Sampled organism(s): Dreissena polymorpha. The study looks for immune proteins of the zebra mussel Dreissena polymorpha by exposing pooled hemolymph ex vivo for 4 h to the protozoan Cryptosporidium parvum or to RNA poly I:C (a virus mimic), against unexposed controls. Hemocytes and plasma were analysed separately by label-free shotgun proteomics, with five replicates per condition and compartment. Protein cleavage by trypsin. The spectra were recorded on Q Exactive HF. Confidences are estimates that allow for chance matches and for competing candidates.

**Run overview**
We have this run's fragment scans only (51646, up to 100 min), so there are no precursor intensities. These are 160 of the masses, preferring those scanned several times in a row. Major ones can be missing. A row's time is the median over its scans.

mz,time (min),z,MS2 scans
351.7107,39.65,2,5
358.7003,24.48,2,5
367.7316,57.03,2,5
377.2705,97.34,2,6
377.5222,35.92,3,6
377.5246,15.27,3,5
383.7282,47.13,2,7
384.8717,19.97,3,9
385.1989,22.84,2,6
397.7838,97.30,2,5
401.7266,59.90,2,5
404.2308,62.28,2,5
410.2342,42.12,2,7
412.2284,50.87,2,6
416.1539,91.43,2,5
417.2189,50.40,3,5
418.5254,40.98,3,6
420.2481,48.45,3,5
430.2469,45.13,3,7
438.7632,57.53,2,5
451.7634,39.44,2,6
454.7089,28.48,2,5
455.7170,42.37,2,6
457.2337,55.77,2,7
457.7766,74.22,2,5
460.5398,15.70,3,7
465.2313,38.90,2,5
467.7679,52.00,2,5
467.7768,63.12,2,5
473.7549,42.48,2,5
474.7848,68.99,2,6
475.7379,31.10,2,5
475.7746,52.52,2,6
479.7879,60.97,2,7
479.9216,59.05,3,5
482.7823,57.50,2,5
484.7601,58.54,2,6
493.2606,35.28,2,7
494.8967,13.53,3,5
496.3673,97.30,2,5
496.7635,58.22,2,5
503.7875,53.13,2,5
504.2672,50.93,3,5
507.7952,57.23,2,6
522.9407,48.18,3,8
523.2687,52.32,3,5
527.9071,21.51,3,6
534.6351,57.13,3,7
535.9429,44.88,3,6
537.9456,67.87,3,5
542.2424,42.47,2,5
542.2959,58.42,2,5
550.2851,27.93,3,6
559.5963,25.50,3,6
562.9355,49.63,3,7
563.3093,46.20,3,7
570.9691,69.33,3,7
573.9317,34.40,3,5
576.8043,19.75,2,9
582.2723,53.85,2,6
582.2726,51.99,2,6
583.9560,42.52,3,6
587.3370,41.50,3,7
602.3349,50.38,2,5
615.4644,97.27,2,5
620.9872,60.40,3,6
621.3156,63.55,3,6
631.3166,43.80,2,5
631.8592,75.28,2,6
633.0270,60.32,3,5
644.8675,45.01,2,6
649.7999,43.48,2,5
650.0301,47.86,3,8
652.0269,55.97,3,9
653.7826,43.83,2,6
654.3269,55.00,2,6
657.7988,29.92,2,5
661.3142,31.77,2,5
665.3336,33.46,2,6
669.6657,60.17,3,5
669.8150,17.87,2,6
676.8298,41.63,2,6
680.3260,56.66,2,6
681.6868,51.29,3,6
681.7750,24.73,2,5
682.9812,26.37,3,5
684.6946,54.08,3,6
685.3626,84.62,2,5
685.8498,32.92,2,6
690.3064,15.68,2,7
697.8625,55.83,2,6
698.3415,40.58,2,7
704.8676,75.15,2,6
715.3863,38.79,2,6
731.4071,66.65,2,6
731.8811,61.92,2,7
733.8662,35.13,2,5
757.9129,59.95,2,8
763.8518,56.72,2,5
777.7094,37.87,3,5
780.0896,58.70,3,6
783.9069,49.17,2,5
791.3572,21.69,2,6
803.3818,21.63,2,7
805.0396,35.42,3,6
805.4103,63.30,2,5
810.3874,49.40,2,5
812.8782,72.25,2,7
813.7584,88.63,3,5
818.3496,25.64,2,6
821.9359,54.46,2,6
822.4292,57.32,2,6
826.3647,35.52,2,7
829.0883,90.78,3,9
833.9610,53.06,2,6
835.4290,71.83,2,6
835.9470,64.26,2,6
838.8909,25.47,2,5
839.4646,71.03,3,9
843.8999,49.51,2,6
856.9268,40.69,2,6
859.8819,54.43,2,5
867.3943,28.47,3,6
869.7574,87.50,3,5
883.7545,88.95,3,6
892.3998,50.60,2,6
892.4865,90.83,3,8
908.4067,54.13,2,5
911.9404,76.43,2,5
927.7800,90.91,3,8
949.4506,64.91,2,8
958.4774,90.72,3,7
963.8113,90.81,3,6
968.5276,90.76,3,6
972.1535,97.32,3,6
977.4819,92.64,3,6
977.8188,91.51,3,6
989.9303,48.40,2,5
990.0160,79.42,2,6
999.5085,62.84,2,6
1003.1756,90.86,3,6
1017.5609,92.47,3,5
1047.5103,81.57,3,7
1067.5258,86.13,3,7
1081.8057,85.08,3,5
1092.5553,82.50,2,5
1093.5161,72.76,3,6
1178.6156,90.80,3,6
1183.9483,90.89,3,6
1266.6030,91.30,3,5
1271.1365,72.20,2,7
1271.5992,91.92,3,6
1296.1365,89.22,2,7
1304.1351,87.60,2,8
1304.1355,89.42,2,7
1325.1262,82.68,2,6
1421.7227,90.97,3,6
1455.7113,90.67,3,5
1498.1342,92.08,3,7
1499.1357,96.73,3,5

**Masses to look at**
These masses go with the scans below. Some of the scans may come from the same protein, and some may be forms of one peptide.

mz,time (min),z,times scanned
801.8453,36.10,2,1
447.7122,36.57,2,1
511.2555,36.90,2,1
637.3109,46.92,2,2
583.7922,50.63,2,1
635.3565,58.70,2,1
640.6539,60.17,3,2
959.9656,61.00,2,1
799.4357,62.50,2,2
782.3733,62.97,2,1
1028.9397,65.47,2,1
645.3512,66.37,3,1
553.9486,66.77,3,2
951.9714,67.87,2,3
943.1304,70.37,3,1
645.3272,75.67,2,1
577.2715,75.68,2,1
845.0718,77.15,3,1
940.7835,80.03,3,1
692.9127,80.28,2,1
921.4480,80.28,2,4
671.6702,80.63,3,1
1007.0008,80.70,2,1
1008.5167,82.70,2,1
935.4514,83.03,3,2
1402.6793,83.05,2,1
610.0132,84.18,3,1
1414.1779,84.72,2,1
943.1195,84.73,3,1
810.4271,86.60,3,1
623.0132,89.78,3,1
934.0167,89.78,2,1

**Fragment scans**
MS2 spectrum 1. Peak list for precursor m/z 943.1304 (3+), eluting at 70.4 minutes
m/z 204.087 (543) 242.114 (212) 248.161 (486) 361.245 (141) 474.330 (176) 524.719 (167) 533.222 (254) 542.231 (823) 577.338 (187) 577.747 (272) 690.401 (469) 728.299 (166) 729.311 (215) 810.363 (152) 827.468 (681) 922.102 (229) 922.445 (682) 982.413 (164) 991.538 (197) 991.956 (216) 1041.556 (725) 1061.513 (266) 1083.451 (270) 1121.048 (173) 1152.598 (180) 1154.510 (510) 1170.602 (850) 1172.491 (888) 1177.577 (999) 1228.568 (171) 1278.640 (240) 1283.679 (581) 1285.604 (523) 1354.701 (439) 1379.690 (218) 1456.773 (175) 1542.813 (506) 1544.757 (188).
Annotated peaks: y2 +TK 248.161, y3 +L 361.245, y4 +I 474.330, y6 +TD 690.401, y7 +H 827.468, y9 +DV 1041.556, y10 +E 1170.602, y11 +L 1283.679, y12 +A 1354.701, y14 +ST 1542.813, b4 542.231, b6 +GE 728.299, b12 1172.491, b13 +I 1285.604, y10-H2O 1152.598, b10-H2O 982.413, b11-H2O 1083.451, b12-H2O++ 577.747, b20-H2O++ 991.956
Sequence: EFQHGEGGTGTAISTALEDVHTDILTK, 0.99

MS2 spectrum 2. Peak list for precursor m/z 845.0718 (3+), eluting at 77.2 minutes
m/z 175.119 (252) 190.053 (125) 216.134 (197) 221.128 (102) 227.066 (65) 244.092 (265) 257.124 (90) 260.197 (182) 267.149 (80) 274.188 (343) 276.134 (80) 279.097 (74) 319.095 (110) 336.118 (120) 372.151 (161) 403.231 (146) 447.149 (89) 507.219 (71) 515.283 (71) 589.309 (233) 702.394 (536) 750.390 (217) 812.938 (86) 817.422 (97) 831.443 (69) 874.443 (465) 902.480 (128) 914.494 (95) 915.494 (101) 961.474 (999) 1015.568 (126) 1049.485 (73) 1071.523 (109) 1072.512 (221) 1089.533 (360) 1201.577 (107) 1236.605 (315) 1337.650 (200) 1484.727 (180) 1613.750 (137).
Annotated peaks: y1 +R 175.119, y2 +V 274.188, y3 +E 403.231, y4 +W 589.309, y5 +L 702.394, y6 +D 817.422, y7 +G 874.443, y8 +S 961.474, y9 +Q 1089.533, y10 +F 1236.605, y11 +T 1337.650, y12 +F 1484.727, y13 +E 1613.750, b3 +GAQ 257.124, b4 +D 372.151, b10 1049.485, y9-H2O 1071.523, y9-NH3 1072.512, SK internal 216.134, QD internal 244.092, FQ internal 276.134, DY internal 279.097, DYG internal 336.118
Sequence: GAQDYGLSKEFTFQSGDLWEVR, 0.99

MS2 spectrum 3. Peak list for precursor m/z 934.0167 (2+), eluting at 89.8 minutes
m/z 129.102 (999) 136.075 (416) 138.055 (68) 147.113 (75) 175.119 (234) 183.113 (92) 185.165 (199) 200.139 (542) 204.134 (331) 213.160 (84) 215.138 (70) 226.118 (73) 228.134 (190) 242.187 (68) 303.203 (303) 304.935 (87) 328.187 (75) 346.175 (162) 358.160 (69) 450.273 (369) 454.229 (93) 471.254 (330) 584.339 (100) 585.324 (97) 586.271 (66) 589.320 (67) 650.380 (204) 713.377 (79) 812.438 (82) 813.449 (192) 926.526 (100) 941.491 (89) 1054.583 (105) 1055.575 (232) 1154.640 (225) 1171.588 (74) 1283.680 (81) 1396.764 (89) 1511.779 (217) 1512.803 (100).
Annotated peaks: y1 +K 147.113, y2 +G 204.134, y3 +V 303.203, y4 +F 450.273, y6 +SI 650.380, y7 +Y 813.449, y8 +L 926.526, y9 +E 1055.575, y10 +V 1154.640, y11 +E 1283.680, y12 +L 1396.764, y13 +D 1511.779, b2 +NL 228.134, b4 +KD 471.254, b5 +L 584.339, b6 +E 713.377, b7 +V 812.438, b8 +E 941.491, b9 +L 1054.583, y1-H2O 129.102, b4-NH3 454.229, a2 200.139, LK internal 242.187, DLE internal 358.160, Imm-Y 136.075
Sequence: NLKDLEVELYSIFVGK, 0.99

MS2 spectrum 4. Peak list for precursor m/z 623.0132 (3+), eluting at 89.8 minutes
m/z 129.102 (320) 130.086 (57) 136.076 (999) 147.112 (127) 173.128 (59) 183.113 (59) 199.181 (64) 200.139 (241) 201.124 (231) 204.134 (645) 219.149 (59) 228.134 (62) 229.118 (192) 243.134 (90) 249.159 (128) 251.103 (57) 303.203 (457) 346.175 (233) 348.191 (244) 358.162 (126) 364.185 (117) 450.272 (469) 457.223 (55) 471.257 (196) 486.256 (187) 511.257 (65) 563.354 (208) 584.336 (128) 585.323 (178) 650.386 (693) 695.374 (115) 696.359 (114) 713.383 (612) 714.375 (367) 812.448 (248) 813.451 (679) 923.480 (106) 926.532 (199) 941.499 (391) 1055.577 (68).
Same neutral mass as scan 3, at another charge and at about the same time. Shared peaks include that scan's y1, y2, y3, y4, y6, y7, y8 and y9.
Annotated peaks: y1 +K 147.112, y2 +G 204.134, y3 +V 303.203, y4 +F 450.272, y5 +I 563.354, y6 +S 650.386, y7 +Y 813.451, y8 +L 926.532, y9 +E 1055.577, b2 +NL 228.134, b4 +KD 471.257, b5 +L 584.336, b6 +E 713.383, b7 +V 812.448, b8 +E 941.499, y1-H2O 129.102, y1-NH3 130.086, b6-H2O 695.374, b6-NH3 696.359, b6-H2O++ 348.191, b8-H2O 923.480, a2 200.139, SI-CO internal 173.128, SI-H2O internal 183.113, SI internal 201.124, DL internal 229.118, LE internal 243.134, YS internal 251.103, LYS-H2O internal 346.175, DLE internal 358.162, LYS internal 364.185, KDLE internal 486.256, YSIF internal 511.257, Imm-Y 136.076
Sequence: NLKDLEVELYSIFVGK, 0.99

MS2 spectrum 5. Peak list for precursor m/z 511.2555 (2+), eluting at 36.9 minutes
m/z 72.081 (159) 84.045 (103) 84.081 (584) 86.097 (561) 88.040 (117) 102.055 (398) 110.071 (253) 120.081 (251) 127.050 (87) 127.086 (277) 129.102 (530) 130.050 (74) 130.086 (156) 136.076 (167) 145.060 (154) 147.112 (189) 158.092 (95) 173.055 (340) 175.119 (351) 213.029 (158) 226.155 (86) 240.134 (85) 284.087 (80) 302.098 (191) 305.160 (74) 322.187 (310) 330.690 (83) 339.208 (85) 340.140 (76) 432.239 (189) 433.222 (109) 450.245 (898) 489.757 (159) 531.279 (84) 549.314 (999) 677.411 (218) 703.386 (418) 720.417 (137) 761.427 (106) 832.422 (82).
Annotated peaks: -
Sequence: unknown

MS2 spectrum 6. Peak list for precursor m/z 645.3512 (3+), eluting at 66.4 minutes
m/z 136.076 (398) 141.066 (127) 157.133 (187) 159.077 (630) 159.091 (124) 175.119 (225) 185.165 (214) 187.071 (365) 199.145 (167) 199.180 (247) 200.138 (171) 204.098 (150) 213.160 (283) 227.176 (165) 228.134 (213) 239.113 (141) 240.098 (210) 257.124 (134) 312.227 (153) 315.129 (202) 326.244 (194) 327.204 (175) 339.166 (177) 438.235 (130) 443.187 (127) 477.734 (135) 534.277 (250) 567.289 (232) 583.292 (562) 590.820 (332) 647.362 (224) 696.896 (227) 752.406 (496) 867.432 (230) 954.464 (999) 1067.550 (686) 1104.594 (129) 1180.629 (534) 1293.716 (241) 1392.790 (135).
Annotated peaks: y1 +R 175.119, y4 +YTQ 567.289, y6 +GK 752.406, y7 +D 867.432, y8 +S 954.464, y8++ 477.734, y9 +I 1067.550, y9++ 534.277, y10 +L 1180.629, y10++ 590.820, y11 +I 1293.716, y11++ 647.362, y12 +V 1392.790, y12++ 696.896, b2 +DA 187.071, b3 +Q 315.129, b4 +Q 443.187, a2 159.077, VI-CO internal 185.165, VV internal 199.145, IL-CO internal 199.180, QV-CO internal 200.138, VI internal 213.160, IL internal 227.176, QV internal 228.134, QQ internal 257.124, VVI internal 312.227, VIL internal 326.244, QVV internal 327.204, Imm-Y 136.076
Sequence: DAQQVVILISDGKYTQR, 0.99

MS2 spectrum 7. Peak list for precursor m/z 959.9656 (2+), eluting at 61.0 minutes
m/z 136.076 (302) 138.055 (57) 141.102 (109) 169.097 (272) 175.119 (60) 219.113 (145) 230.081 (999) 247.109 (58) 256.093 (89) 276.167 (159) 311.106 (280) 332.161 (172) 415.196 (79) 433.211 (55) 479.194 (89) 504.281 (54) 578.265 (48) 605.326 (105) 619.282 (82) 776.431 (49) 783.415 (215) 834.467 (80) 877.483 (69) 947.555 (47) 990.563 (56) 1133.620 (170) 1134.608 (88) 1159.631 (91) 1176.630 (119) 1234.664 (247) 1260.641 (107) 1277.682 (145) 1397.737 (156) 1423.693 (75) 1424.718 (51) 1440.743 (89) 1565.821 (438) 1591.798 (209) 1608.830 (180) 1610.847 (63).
Annotated peaks: y2 +RT 276.167, y4 +ID 504.281, y5 +T 605.326, y6 +K[Carbamyl] 776.431, y7 +T 877.483, y8 +I 990.563, y10 +GE 1176.630, y11 +T 1277.682, y12 +Y 1440.743, y14 +PA 1608.830, b2 +YM[Oxidation] 311.106, b4 +PA 479.194, y11-NH3 1260.641, y12-NH3 1423.693, y14-NH3 1591.798, b2-CH4SO 247.109, b5-CH4SO 578.265, PAY internal 332.161, PAYT internal 433.211, Imm-Y 136.076
Sequence: YM[Oxidation]PAYTGEITK[Carbamyl]TIDRT, 0.90

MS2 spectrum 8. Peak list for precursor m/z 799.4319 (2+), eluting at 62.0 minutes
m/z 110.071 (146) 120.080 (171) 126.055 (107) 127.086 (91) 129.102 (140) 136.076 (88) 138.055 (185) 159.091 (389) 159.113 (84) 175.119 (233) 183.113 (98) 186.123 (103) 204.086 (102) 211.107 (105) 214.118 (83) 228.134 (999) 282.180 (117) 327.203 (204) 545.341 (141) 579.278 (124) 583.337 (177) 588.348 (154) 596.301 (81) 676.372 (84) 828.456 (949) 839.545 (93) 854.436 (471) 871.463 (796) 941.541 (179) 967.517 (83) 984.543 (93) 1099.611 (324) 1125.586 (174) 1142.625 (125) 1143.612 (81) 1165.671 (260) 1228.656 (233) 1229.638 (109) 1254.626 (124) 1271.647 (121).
Annotated peaks: y1 +R 175.119, y4 +LK[Carbamyl]E 588.348, y7 +PAD 871.463, y8 +L 984.543, y10 +GT 1142.625, y11 +E 1271.647, b2 +LN 228.134, b3 +V 327.203, y7-NH3 854.436, y8-NH3 967.517, y10-NH3 1125.586, y11-NH3 1254.626, b2-NH3 211.107, b6-H2O 596.301, NV-CO internal 186.123, NV internal 214.118, LPA internal 282.180
Sequence: LNVEGTLPADLK[Carbamyl]ER, 0.85; else none of these, 0.15

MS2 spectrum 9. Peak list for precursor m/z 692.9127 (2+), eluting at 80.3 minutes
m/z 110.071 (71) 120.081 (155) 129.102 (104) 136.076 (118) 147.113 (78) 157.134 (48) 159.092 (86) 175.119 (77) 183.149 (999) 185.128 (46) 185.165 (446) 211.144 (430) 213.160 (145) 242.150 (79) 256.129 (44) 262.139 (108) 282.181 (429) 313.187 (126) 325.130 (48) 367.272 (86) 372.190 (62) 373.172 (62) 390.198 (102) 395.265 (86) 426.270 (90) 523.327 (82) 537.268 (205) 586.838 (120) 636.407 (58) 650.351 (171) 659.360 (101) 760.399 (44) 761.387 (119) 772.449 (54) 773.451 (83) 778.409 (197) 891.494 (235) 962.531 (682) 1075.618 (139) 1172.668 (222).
Annotated peaks: y1 +K 147.113, y2 +D 262.139, y3 +Q 390.198, y4 +F 537.268, y5 +L 650.351, y6 +Q 778.409, y7 +I 891.494, y8 +A 962.531, y9 +I 1075.618, y10 +P 1172.668, y10++ 586.838, b2 +IV 213.160, y1-H2O 129.102, y3-H2O 372.190, y3-NH3 373.172, y6-H2O 760.399, y6-NH3 761.387, a2 185.165, IA-CO internal 157.134, PI-CO internal 183.149, IA internal 185.128, PI internal 211.144, IQ internal 242.150, PIA internal 282.181, AIQ internal 313.187, PIAI internal 395.265, IAIQ internal 426.270, PIAIQ internal 523.327, PIAIQL internal 636.407, Imm-F 120.081
Sequence: IVPIAIQLFQDK, 0.99

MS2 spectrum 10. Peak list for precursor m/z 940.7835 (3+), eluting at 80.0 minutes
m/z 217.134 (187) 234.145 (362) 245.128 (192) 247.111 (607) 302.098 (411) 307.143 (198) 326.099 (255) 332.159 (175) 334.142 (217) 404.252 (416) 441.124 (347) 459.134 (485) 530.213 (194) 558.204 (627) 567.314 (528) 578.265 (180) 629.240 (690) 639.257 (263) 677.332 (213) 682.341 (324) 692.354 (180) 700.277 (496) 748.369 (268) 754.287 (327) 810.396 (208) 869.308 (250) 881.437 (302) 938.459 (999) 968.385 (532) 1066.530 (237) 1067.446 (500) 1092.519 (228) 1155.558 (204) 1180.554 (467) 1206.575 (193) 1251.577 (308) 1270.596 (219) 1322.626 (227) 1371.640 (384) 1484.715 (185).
Annotated peaks: y2 +SK 234.145, y4 +GL 404.252, y5 +Y 567.314, y6 +D 682.341, y7 +Q 810.396, y8 +A 881.437, y9 +G 938.459, y13 1484.715, b2 +VM[Oxidation] 247.111, b3 +S 334.142, b5 +PF 578.265, b6 +V 677.332, b7 +A 748.369, y11-NH3 1206.575, SPF internal 332.159
Sequence: VM[Oxidation]SPFVAMTNIENFNK[Carbamyl]GAQDYGLSK, 0.90

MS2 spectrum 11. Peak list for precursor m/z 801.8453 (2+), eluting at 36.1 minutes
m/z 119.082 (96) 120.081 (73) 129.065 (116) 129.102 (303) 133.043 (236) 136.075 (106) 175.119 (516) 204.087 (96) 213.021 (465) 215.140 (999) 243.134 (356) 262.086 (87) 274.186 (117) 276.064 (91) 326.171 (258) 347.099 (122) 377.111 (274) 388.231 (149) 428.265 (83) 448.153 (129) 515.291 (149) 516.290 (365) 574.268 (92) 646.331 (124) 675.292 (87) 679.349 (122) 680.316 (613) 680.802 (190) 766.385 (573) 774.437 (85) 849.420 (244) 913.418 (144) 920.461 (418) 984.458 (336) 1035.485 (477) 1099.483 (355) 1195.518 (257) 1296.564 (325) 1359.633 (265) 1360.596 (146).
Annotated peaks: y1 +R 175.119, y2 +V 274.186, y3 +N 388.231, y4 +Q 516.290, y5 +Y 679.349, y6 +S 766.385, y7 +M[Oxidation] 913.418, y8 +A 984.458, y9 +D 1099.483, b2 +EI 243.134, y7-CH4SO 849.420, y8-CH4SO 920.461, y9-CH4SO 1035.485, y10-CH4SO 1195.518, y11-CH4SO 1296.564, b3-H2O 326.171, a2 215.140, TC[Carbamidomethyl] internal 262.086, C[Carbamidomethyl]D internal 276.064, C[Carbamidomethyl]DA internal 347.099, TC[Carbamidomethyl]D internal 377.111, Imm-C(cam) 133.043, Imm-Y 136.075
Sequence: EITC[Carbamidomethyl]DAM[Oxidation]SYQNVR, 0.99

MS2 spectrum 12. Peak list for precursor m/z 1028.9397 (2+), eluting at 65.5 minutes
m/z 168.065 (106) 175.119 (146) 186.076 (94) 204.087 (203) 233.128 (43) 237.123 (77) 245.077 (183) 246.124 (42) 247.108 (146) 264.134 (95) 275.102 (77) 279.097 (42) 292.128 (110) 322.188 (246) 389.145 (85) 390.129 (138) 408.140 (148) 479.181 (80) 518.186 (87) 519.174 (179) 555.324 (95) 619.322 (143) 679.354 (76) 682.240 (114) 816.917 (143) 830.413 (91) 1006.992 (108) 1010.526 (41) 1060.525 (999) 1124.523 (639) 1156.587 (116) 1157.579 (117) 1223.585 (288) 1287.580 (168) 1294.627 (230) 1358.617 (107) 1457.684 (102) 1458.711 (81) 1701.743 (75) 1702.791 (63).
Annotated peaks: y1 +R 175.119, y5 619.322, y9 1124.523, y10 +Y 1287.580, y11 +A 1358.617, b2 +QY 292.128, y5-CH4SO 555.324, y9-CH4SO 1060.525, y10-CH4SO 1223.585, y11-CH4SO 1294.627, y12-CH4SO 1457.684, y14-CH4SO 1701.743, b2-NH3 275.102, b3-H2O 389.145, b3-NH3 390.129, b4-H2O 518.186, b4-NH3 519.174, b5-NH3 682.240, a2 264.134, YDE internal 408.140
Sequence: QYDEYAYPMNYPSM[Oxidation]LR, 0.90

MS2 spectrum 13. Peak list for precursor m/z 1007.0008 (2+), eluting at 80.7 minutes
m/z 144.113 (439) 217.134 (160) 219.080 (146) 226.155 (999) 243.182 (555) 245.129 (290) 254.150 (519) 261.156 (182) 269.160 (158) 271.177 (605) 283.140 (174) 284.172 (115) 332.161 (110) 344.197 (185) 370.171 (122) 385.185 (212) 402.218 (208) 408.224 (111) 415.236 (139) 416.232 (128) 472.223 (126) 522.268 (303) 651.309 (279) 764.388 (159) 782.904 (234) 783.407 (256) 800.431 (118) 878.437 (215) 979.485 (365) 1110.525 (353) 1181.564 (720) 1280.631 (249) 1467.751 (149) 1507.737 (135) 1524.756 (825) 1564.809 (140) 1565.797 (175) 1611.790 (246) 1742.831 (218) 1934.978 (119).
Annotated peaks: y2 +NK 261.156, y3 +F 408.224, y4 +N 522.268, y5 +E 651.309, y6 +I 764.388, y7 +N 878.437, y8 +T 979.485, y9 +M 1110.525, y10 +A 1181.564, y11 +V 1280.631, y13 +PF 1524.756, y14 +S 1611.790, y15 +M 1742.831, b2 +K[Carbamyl]V 271.177, b3 +M 402.218, y13-NH3 1507.737, b2-NH3 254.150, b4-NH3 472.223, a1 144.113, a2 243.182, PF-CO internal 217.134, MS internal 219.080, PF internal 245.129, SPF internal 332.161, PFV internal 344.197, PFVA internal 415.236
Sequence: K[Carbamyl]VMSPFVAMTNIENFNK, 0.85; else none of these, 0.15

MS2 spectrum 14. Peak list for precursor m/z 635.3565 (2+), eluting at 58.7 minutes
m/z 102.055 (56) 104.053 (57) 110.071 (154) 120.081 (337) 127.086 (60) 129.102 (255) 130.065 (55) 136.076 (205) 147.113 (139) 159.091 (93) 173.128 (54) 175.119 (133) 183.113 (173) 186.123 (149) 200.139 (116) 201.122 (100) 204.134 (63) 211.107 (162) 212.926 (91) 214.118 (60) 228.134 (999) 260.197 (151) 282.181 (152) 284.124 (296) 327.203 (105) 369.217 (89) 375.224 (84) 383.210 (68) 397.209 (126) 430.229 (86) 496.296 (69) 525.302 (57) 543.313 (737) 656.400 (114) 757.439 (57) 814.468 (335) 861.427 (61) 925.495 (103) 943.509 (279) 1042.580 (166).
Relative to scan 8, the neutral mass is about 328.15 Da lighter. Shared peaks include that scan's b2 and b3. Shifted by that mass: scan 8's y4 to 260.197 (y2 here), y7 to 543.313 (y5 here), y8 to 656.400 (y6 here), y10 to 814.468 (y8 here), y11 to 943.509 (y9 here).
Annotated peaks: y1 +K 147.113, y2 +L 260.197, y3 +D 375.224, y5 +PA 543.313, y6 +L 656.400, y7 +T 757.439, y8 +G 814.468, y9 +E 943.509, y10 +V 1042.580, b2 +LN 228.134, b3 +V 327.203, y1-H2O 129.102, y5-H2O 525.302, y9-H2O 925.495, b2-NH3 211.107, a2 200.139, NV-CO internal 186.123, NV internal 214.118, LPA internal 282.181, PAD internal 284.124, LPAD internal 397.209, Imm-E 102.055
Sequence: LNVEGTLPADLK, 0.99

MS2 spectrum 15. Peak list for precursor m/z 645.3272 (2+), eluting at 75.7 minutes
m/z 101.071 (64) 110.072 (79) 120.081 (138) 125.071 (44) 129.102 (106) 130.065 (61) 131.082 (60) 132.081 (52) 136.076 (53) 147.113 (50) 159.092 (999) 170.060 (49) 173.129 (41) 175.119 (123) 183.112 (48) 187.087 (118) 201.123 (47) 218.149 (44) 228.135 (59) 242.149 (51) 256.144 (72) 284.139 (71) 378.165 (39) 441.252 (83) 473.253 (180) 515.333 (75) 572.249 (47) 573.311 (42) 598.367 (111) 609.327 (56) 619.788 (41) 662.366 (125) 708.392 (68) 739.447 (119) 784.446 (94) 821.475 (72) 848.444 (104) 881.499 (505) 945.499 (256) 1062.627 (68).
Annotated peaks: y1 +R 175.119, y4 +VQL 515.333, y5 +M[Oxidation] 662.366, y6 +W 848.444, y7 +P 945.499, y7++ 473.253, y5-CH4SO 598.367, y6-CH4SO 784.446, y7-CH4SO 881.499, y7-CH4SO++ 441.252, a2 131.082, VQ internal 228.135, QL internal 242.149, WP-CO internal 256.144, WP internal 284.139, Imm-Q 101.071, Imm-W 159.092
Sequence: SAWPWM[Oxidation]VQLR, 0.99

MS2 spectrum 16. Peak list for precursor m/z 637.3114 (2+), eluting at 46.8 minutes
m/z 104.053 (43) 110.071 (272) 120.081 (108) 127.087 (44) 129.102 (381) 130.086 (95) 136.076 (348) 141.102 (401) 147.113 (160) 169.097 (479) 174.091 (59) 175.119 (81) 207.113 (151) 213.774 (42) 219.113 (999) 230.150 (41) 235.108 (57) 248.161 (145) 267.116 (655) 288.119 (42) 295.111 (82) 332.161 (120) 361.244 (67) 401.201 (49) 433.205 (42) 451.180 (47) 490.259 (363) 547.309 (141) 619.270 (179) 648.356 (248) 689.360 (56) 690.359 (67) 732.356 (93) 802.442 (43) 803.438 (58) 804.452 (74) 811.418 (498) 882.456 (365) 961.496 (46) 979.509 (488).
Annotated peaks: y1 +K 147.113, y2 +T 248.161, y3 +I 361.244, y5 +GE 547.309, y6 +T 648.356, y7 +Y 811.418, y8 +A 882.456, y9 +P 979.509, y9++ 490.259, b2 +YM 295.111, y1-H2O 129.102, y1-NH3 130.086, y2-H2O 230.150, y9-H2O 961.496, a2 267.116, PA-CO internal 141.102, PA internal 169.097, AY-CO internal 207.113, AY internal 235.108, TGE internal 288.119, PAY internal 332.161, TGEI internal 401.201, PAYT internal 433.205, YTGE internal 451.180, PAYTGE internal 619.270, Imm-M 104.053, Imm-Y 136.076
Sequence: YMPAYTGEITK, 0.99

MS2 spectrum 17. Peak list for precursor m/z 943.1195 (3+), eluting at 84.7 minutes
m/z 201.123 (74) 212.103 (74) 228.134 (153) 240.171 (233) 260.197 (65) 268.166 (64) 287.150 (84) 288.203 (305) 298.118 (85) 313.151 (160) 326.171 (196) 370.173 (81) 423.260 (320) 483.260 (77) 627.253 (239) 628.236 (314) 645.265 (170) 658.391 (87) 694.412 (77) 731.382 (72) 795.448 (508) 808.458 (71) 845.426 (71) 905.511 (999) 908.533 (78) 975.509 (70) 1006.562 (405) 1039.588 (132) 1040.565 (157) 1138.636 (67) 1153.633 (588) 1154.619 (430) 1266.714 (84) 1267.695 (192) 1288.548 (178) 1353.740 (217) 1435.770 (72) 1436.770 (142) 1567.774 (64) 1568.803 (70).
Annotated peaks: y2 +LK 260.197, y3 +Y 423.260, y6 +TGI 694.412, y7 +N 808.458, y8 +P 905.511, y9 +T 1006.562, y10 +F 1153.633, y11 +L 1266.714, y12 +S 1353.740, b5 645.265, b11 1288.548, b2-NH3 298.118, b5-H2O 627.253, b5-NH3 628.236, a2 287.150, SL internal 201.123, PN internal 212.103, TPN internal 313.151, PID internal 326.171, PNTG internal 370.173, PNTGI internal 483.260
Sequence: QWSNEPIDC[Carbamidomethyl]TGWSLFTPNTGIYLK, 0.90

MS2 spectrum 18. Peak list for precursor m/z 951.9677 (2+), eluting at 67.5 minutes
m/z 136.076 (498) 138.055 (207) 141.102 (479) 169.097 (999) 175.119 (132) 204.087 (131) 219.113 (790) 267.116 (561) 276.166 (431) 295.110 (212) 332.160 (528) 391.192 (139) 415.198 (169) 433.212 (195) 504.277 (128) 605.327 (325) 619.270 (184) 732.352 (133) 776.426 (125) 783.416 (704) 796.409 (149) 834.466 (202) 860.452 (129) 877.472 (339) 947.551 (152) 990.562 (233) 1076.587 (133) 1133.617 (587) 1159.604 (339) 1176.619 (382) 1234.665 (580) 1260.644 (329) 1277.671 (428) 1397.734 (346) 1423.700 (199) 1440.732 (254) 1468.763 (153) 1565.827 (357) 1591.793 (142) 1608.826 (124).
Compared with scan 7, the neutral mass is about 16.00 Da lighter. Recurring here: scan 7's y5, y6, y7, y8, y10, y11, y12 and y14. Shifted by that mass: that scan's b2 to 295.110.
Annotated peaks: y2 +RT 276.166, y3 +D 391.192, y4 +I 504.277, y5 +T 605.327, y6 +K[Carbamyl] 776.426, y7 +T 877.472, y8 +I 990.562, y10 +GE 1176.619, y11 +T 1277.671, y12 +Y 1440.732, y14 +PA 1608.826, b2 +YM 295.110, y7-NH3 860.452, y10-NH3 1159.604, y11-NH3 1260.644, y12-NH3 1423.700, y14-NH3 1591.793, y14-NH3++ 796.409, a2 267.116, PA-CO internal 141.102, PA internal 169.097, PAY internal 332.160, PAYTGE internal 619.270, Imm-Y 136.076
Sequence: YMPAYTGEITK[Carbamyl]TIDRT, 0.90

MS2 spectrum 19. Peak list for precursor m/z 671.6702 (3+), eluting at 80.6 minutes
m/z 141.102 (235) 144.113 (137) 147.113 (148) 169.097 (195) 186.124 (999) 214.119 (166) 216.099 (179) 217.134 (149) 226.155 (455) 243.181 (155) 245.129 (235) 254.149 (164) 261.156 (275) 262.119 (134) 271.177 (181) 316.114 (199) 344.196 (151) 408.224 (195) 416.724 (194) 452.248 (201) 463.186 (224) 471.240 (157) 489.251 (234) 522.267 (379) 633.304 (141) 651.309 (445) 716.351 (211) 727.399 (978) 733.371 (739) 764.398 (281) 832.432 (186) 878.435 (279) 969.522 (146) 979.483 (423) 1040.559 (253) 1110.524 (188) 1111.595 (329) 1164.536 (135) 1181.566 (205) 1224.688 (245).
The same neutral mass as scan 13, at another charge and at about the same time. A modification may sit on another residue here, which would move the fragments between the two sites. Recurring here: scan 13's y3, y4, y5, y6, y7, y8, y9 and y10.
Annotated peaks: y1 +K 147.113, y2 +N 261.156, y3 +F 408.224, y4 +N 522.267, y5 +E 651.309, y6 +I 764.398, y7 +N 878.435, y8 +T 979.483, y9 +M 1110.524, y10 +A 1181.566, b2 +[Carbamyl]-KV 271.177, b4 +MS 489.251, b4++ 245.129, b6 +PF 733.371, b7 +V 832.432, b7++ 416.724, y5-H2O 633.304, y10-NH3 1164.536, b2-NH3 254.149, b4-H2O 471.240, b6-NH3 716.351, a1 144.113, a2 243.181, TN internal 216.099, NF internal 262.119, PFV internal 344.196
Sequence: [Carbamyl]-KVMSPFVAMTNIENFNK, 0.65; else K[Carbamyl]VMSPFVAMTNIENFNK, 0.25
Localization is not certain.

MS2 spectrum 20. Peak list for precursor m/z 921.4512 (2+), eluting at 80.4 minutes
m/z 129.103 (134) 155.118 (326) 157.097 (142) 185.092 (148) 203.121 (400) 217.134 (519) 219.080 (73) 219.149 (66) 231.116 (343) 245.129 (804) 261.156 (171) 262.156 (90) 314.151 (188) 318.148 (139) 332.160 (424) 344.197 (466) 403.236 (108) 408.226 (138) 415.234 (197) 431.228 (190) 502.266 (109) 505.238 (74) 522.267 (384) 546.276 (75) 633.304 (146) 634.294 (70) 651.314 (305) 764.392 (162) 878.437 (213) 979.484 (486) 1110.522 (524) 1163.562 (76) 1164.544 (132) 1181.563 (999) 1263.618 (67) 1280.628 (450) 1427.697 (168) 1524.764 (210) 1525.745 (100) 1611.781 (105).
Relative to scan 13, this peptide measures about 171.10 Da lighter. Shared peaks include that scan's y6, y7, y8, y9, y10, y11, y13 and y14. Moved by the same mass: that scan's b3 to 231.116 (b2 here).
Annotated peaks: y2 +NK 261.156, y3 +F 408.226, y4 +N 522.267, y5 +E 651.314, y6 +I 764.392, y7 +N 878.437, y8 +T 979.484, y9 +M 1110.522, y10 +A 1181.563, y11 +V 1280.628, y12 +F 1427.697, y13 +P 1524.764, y14 +S 1611.781, b2 +VM 231.116, b3 +S 318.148, y1-H2O 129.103, y4-NH3 505.238, y5-H2O 633.304, y10-H2O 1163.562, y10-NH3 1164.544, a2 203.121, SP-CO internal 157.097, SP internal 185.092, PF-CO internal 217.134, MS internal 219.080, PF internal 245.129, SPF-H2O internal 314.151, SPF internal 332.160, PFV internal 344.197, PFVA internal 415.234, SPFV internal 431.228, PFVAM internal 546.276
Sequence: VMSPFVAMTNIENFNK, 0.99

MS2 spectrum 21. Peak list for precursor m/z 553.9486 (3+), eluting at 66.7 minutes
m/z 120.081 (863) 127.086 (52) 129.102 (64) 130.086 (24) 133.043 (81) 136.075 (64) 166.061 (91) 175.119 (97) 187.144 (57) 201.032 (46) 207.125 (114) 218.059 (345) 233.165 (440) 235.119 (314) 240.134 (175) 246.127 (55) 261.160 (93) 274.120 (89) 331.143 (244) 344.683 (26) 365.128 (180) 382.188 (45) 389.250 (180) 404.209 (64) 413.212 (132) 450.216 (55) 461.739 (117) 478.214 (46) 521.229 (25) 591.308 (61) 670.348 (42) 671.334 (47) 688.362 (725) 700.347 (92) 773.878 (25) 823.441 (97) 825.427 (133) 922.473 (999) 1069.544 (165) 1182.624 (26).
Annotated peaks: y1 +R 175.119, y3 +IT 389.250, y5 +SD 591.308, y6 +P 688.362, y6++ 344.683, y7 +H 825.427, y7++ 413.212, y8 +P 922.473, y8++ 461.739, y10 +LF 1182.624, y12++ +GC[Carbamidomethyl] 700.347, y13++ +F 773.878, b2 +IF 261.160, b4 +GC[Carbamidomethyl] 478.214, y6-H2O 670.348, y6-NH3 671.334, y7-H2O++ 404.209, a2 233.165, a4 450.216, PH-CO internal 207.125, GC[Carbamidomethyl] internal 218.059, PH internal 235.119, C[Carbamidomethyl]L-CO internal 246.127, C[Carbamidomethyl]L internal 274.120, GC[Carbamidomethyl]L internal 331.143, FGC[Carbamidomethyl] internal 365.128, FPH internal 382.188, Imm-F 120.081, Imm-C(cam) 133.043
Sequence: IFGC[Carbamidomethyl]LFPHPSDITR, 0.99

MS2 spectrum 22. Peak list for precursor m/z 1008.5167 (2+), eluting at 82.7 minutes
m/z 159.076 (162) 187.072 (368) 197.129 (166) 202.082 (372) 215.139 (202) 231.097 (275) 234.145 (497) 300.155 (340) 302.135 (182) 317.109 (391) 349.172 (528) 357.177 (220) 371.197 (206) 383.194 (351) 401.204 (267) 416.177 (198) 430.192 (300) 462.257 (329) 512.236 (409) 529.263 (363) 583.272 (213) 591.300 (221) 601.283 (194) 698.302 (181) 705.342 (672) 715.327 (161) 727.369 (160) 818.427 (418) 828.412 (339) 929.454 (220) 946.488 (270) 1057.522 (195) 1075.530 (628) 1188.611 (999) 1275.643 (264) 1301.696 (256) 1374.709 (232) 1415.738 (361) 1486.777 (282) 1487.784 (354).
Annotated peaks: y2 +SK 234.145, y3 +D 349.172, y4 +I 462.257, y5 +E 591.300, y6 +N 705.342, y7 +I 818.427, y8 +Q 946.488, y9 +E 1075.530, y10 +I 1188.611, y11 +I 1301.696, y12 +N 1415.738, y13 +A 1486.777, b2 +DA 187.072, b3 +L 300.155, b4 +T 401.204, b6 +EA 601.283, b7 +N 715.327, b8 +I 828.412, y8-NH3 929.454, y9-H2O 1057.522, y9-H2O++ 529.263, b4-H2O 383.194, b5-H2O 512.236, b6-H2O 583.272, b7-NH3 698.302, a2 159.076, LT-H2O internal 197.129, LT internal 215.139, TE internal 231.097, TEA internal 302.135, INE internal 357.177, TEAN internal 416.177, y13 M+1 1487.784
Sequence: DALTEANIIEQINEIDSK, 0.90
Likely co-fragmented peptide: NSDIVIVTENIVENTVEK [z=2] - b2 202.082, b3 317.109, b4 430.192, y11 1275.643, y12 1374.709

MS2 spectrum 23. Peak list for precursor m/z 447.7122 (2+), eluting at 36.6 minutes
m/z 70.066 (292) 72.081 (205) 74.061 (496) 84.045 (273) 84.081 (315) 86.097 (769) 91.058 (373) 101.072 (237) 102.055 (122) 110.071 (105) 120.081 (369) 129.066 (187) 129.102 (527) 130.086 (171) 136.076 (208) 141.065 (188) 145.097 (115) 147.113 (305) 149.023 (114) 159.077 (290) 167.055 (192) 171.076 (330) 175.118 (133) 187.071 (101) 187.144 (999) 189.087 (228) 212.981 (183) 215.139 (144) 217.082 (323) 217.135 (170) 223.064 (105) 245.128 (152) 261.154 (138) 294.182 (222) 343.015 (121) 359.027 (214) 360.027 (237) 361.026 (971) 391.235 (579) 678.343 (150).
Annotated peaks: y1 +K 147.113, y2 +F 294.182, y3 +P 391.235, y6 +ATD 678.343, b2 +TD 217.082, y1-H2O 129.102, y1-NH3 130.086, a1 74.061, a2 189.087, Imm-P 70.066, Imm-K-NH3 84.081, Imm-F 120.081
Sequence: TDATDPFK, 0.98

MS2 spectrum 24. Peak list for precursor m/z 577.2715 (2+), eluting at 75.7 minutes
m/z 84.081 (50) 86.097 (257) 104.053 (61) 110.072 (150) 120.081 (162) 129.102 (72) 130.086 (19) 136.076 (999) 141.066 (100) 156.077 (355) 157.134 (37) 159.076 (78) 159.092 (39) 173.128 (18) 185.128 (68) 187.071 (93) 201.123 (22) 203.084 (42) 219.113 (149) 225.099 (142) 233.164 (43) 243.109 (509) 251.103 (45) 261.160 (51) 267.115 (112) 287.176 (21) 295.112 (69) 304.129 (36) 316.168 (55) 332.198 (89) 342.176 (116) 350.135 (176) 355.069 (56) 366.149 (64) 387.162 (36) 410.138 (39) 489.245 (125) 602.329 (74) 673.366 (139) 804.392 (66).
Annotated peaks: y1 +H 156.077, y2 +S 243.109, y3 +V 342.176, y4 +F 489.245, y5 +I 602.329, y6 +A 673.366, b2 +AD 187.071, b3 +Y 350.135, y2-H2O 225.099, a2 159.076, AI-CO internal 157.134, AI internal 185.128, MA internal 203.084, IF-CO internal 233.164, IF internal 261.160, YM-CO internal 267.115, YM internal 295.112, MAI internal 316.168, AIF internal 332.198, YMA internal 366.149, DYM internal 410.138, Imm-L/I 86.097, Imm-M 104.053, Imm-H 110.072, Imm-F 120.081, Imm-Y 136.076
Sequence: ADYMAIFVSH, 0.99

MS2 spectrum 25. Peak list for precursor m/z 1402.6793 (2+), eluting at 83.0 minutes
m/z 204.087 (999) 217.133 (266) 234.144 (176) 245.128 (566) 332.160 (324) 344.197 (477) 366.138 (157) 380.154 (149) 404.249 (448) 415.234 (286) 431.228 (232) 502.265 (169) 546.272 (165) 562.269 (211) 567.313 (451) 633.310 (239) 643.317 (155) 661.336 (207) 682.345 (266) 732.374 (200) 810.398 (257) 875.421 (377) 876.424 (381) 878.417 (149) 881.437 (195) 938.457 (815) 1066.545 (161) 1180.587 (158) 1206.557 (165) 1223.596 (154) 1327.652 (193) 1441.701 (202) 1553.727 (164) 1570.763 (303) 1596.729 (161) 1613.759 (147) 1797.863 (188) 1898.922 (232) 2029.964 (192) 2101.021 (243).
Annotated peaks: -
Sequence: no peptide assigned

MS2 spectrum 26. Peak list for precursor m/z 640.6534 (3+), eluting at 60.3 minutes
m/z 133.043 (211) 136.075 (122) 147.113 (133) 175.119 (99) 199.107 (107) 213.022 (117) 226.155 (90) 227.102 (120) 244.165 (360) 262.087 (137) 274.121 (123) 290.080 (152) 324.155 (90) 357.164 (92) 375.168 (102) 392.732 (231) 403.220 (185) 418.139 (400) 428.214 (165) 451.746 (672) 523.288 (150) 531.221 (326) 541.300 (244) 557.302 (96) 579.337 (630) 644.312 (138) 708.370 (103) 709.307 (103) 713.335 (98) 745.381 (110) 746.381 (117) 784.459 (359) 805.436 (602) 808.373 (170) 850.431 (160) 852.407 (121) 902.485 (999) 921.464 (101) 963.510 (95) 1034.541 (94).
Annotated peaks: y1 +R 175.119, y5 579.337, y7 +PE 805.436, y7++ 403.220, y8 +P 902.485, y8++ 451.746, b2 +C[Carbamidomethyl]E 290.080, b3 +Q 418.139, b4 +I 531.221, b5 +I 644.312, a1 133.043, a2 262.087, TP internal 199.107, PE internal 227.102, IC[Carbamidomethyl] internal 274.121, PPE internal 324.155, C[Carbamidomethyl]LT internal 375.168
Sequence: C[Carbamidomethyl]EQIIC[Carbamidomethyl]LTPPEPLHGR, 0.99

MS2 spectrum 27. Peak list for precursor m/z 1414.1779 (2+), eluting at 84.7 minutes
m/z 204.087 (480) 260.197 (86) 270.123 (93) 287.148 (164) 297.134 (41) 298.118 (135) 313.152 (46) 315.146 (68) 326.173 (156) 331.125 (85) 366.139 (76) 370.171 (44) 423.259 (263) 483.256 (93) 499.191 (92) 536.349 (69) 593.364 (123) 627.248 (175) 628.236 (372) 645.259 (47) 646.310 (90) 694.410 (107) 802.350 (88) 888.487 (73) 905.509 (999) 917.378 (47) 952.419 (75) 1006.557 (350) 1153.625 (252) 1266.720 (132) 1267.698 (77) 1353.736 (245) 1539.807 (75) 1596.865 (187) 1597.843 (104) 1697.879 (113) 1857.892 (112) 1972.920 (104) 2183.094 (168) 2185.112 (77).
Same neutral mass as scan 17, at another charge and at about the same time. The peaks in common include scan 17's y2, y3, y6, y8, y9, y10, y11 and y12.
Annotated peaks: y2 +LK 260.197, y3 +Y 423.259, y4 +I 536.349, y5 +G 593.364, y6 +T 694.410, y8 +PN 905.509, y9 +T 1006.557, y10 +F 1153.625, y11 +L 1266.720, y12 +S 1353.736, y13 +W 1539.807, y14 +G 1596.865, y15 +T 1697.879, y16 +C[Carbamidomethyl] 1857.892, y17 +D 1972.920, y19 +PI 2183.094, b2 +QW 315.146, b5 +SNE 645.259, y8-NH3 888.487, b2-H2O 297.134, b2-NH3 298.118, b4-NH3 499.191, b5-H2O 627.248, b5-NH3 628.236, b8-H2O 952.419, a2 287.148, TPN internal 313.152, PID internal 326.173, SNE internal 331.125, PNTG internal 370.171, PNTGI internal 483.256
Sequence: QWSNEPIDC[Carbamidomethyl]TGWSLFTPNTGIYLK, 0.99

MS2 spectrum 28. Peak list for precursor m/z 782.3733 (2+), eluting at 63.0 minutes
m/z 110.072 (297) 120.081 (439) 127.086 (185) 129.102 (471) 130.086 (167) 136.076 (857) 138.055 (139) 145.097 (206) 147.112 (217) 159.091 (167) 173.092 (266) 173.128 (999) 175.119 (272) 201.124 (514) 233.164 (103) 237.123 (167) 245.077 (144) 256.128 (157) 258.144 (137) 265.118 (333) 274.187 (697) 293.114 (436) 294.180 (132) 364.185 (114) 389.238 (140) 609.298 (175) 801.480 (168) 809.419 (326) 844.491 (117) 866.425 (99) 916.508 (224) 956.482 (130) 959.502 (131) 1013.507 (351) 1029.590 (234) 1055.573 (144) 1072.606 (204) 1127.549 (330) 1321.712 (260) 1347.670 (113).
Annotated peaks: y1 +R 175.119, y2 +V 274.187, y5 +YGD 609.298, y7 +SI 809.419, y8 +F 956.482, y9 +G 1013.507, y10 +N 1127.549, b2 +TA 173.092, b3-H2O 256.128, a2 145.097, SIY internal 364.185, Imm-F 120.081, Imm-Y 136.076
Sequence: TATYNGFSIYGDVR, 0.99

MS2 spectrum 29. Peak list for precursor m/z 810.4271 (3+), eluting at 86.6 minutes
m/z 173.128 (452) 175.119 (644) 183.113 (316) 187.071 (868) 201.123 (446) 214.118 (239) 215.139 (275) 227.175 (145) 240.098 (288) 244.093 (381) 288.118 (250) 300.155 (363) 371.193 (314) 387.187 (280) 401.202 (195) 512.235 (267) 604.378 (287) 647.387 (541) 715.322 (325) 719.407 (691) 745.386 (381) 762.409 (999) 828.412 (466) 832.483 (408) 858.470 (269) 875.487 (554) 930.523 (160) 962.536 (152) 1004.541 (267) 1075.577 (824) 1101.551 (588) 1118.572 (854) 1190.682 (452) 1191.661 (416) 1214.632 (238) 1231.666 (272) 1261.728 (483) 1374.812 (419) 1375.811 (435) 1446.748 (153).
Relative to scan 22, the neutral mass is about 413.24 Da heavier. Recurring here: scan 22's b2, b3, b4, b7 and b8. Moved by the same mass: scan 22's y2 to 647.387 (y5 here), y3 to 762.409 (y6 here), y4 to 875.487 (y7 here), y5 to 1004.541 (y8 here), y6 to 1118.572 (y9 here).
Annotated peaks: y1 +R 175.119, y5 647.387, y6 +D 762.409, y7 +I 875.487, y8 +E 1004.541, y9 +N 1118.572, y10 +I 1231.666, b2 +DA 187.071, b3 +L 300.155, b4 +T 401.202, b7 +EAN 715.322, b8 +I 828.412, y6-NH3 745.386, y7-NH3 858.470, y9-NH3 1101.551, y10-NH3 1214.632, b5-H2O 512.235, LT internal 215.139, II internal 227.175, NE internal 244.093, IEQ internal 371.193
Sequence: DALTEANIIEQINEIDSK[Carbamyl]TIR, 0.90

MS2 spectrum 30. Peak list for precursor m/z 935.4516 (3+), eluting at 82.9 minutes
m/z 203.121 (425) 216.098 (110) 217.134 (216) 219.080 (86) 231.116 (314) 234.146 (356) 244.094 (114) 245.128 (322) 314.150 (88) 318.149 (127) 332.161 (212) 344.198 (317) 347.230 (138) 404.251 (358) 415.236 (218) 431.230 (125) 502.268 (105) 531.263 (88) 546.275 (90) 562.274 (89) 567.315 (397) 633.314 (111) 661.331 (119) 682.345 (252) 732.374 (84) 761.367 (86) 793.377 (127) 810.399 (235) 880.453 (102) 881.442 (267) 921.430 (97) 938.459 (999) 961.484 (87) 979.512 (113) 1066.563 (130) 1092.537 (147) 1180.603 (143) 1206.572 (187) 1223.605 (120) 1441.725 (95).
Annotated peaks: -
Sequence: not identified

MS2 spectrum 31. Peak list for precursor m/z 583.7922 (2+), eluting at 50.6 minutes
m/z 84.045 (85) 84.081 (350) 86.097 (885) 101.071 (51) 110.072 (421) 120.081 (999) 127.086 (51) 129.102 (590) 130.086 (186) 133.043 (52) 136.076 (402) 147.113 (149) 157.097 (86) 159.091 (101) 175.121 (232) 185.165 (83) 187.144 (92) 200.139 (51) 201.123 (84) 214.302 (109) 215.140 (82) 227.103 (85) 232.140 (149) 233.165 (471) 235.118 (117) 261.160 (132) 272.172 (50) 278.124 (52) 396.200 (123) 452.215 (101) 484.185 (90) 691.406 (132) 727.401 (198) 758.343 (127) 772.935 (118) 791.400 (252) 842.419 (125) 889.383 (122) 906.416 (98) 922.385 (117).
Annotated peaks: y1 +K 147.113, y4 +SM[Oxidation]A 452.215, y7 +PEL 791.400, y7++ 396.200, y8 +D 906.416, b2 +FL 261.160, y1-H2O 129.102, y1-NH3 130.086, y2-H2O 200.139, y2-NH3 201.123, y7-CH4SO 727.401, y8-CH4SO 842.419, y8-NH3 889.383, a2 233.165, PE internal 227.103, Imm-E-H2O 84.045, Imm-K-NH3 84.081, Imm-L/I 86.097, Imm-F 120.081
Sequence: FLDPELSM[Oxidation]AK, 0.90

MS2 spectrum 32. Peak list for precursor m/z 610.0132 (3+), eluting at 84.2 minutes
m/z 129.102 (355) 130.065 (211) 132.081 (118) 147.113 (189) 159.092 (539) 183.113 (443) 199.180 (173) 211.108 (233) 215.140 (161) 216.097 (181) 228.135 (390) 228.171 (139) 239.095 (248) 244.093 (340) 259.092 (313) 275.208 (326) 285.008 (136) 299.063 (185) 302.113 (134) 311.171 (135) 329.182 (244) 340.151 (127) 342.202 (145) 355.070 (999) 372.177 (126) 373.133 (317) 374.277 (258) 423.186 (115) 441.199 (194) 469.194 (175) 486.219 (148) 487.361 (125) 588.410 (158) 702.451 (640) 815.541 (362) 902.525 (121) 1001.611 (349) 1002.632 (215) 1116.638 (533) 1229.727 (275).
Annotated peaks: -
Sequence: unknown

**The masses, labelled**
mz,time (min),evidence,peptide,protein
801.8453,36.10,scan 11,EITC[Carbamidomethyl]DAM[Oxidation]SYQNVR,C3/C5 convertase (A0A9D4FB33)
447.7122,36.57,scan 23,TDATDPFK,C3/C5 convertase (A0A9D4FB33)
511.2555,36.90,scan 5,unassigned,-
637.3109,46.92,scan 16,YMPAYTGEITK,Calponin-homology (CH) domain-containing protein (A0A9D4S1G5)
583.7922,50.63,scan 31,FLDPELSM[Oxidation]AK,carbonyl reductase (NADPH) (A0A9D4IHA9)
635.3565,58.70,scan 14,LNVEGTLPADLK,Lipoxygenase domain-containing protein (A0A9D4S276)
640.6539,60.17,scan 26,C[Carbamidomethyl]EQIIC[Carbamidomethyl]LTPPEPLHGR,C3/C5 convertase (A0A9D4FB33)
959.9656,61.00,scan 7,YM[Oxidation]PAYTGEITK[Carbamyl]TIDRT,Calponin-homology (CH) domain-containing protein (A0A9D4S1G5)
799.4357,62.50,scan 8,LNVEGTLPADLK[Carbamyl]ER,Lipoxygenase domain-containing protein (A0A9D4S276)
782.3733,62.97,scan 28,TATYNGFSIYGDVR,Uncharacterized protein (A0A9D4HUG8)
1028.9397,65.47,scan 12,QYDEYAYPMNYPSM[Oxidation]LR,Lipoxygenase domain-containing protein (A0A9D4S276)
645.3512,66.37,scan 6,DAQQVVILISDGKYTQR,C3/C5 convertase (A0A9D4FB33)
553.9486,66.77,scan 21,IFGC[Carbamidomethyl]LFPHPSDITR,Lipoxygenase domain-containing protein (A0A9D4S276)
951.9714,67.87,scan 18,YMPAYTGEITK[Carbamyl]TIDRT,Calponin-homology (CH) domain-containing protein (A0A9D4S1G5)
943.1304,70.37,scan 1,EFQHGEGGTGTAISTALEDVHTDILTK,C3/C5 convertase (A0A9D4FB33)
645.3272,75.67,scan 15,SAWPWM[Oxidation]VQLR,C3/C5 convertase (A0A9D4FB33)
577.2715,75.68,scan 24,ADYMAIFVSH,Uncharacterized protein (A0A9D4HUG8)
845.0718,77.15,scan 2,GAQDYGLSKEFTFQSGDLWEVR,Calponin-homology (CH) domain-containing protein (A0A9D4S1G5)
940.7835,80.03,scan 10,VM[Oxidation]SPFVAMTNIENFNK[Carbamyl]GAQDYGLSK,Calponin-homology (CH) domain-containing protein (A0A9D4S1G5)
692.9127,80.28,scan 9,IVPIAIQLFQDK,Lipoxygenase domain-containing protein (A0A9D4S276)
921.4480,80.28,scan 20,VMSPFVAMTNIENFNK,Calponin-homology (CH) domain-containing protein (A0A9D4S1G5)
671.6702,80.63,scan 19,[Carbamyl]-KVMSPFVAMTNIENFNK (site uncertain),Calponin-homology (CH) domain-containing protein (A0A9D4S1G5)
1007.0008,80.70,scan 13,K[Carbamyl]VMSPFVAMTNIENFNK,Calponin-homology (CH) domain-containing protein (A0A9D4S1G5)
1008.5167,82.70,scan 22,DALTEANIIEQINEIDSK,C3/C5 convertase (A0A9D4FB33)
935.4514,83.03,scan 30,unassigned,-
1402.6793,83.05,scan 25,unassigned,-
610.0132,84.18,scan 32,unassigned,-
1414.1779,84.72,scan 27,QWSNEPIDC[Carbamidomethyl]TGWSLFTPNTGIYLK,C3/C5 convertase (A0A9D4FB33)
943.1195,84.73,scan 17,QWSNEPIDC[Carbamidomethyl]TGWSLFTPNTGIYLK,C3/C5 convertase (A0A9D4FB33)
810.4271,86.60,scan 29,DALTEANIIEQINEIDSK[Carbamyl]TIR,C3/C5 convertase (A0A9D4FB33)
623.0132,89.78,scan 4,NLKDLEVELYSIFVGK,C3/C5 convertase (A0A9D4FB33)
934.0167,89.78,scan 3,NLKDLEVELYSIFVGK,C3/C5 convertase (A0A9D4FB33)

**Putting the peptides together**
- Scans 1, 3, 4, 6, 11, 15, 17, 22, 23, 26, 27 and 29: 10 peptides of C3/C5 convertase (DPMN_149288, A0A9D4FB33). These scans cover residues 16-28, 77-92, 190-213, 312-359, 368-384, 393-408, 481-490 and 539-546 of its 758 residues.
- Scans 2, 7, 10, 13, 16, 18, 19 and 20: 6 peptides of Calponin-homology (CH) domain-containing protein (DPMN_010357, A0A9D4S1G5). These scans cover residues 90-128 and 151-166 of its 166 residues.
- Scans 8, 9, 12, 14 and 21: 5 peptides of Lipoxygenase domain-containing protein (DPMN_013206, A0A9D4S276). These scans cover residues 148-161, 250-261, 375-388 and 492-507 of its 607 residues.
- Scans 24 and 28: 2 peptides of Uncharacterized protein (DPMN_042101, A0A9D4HUG8). These scans cover residues 143-156 and 218-227 of its 227 residues.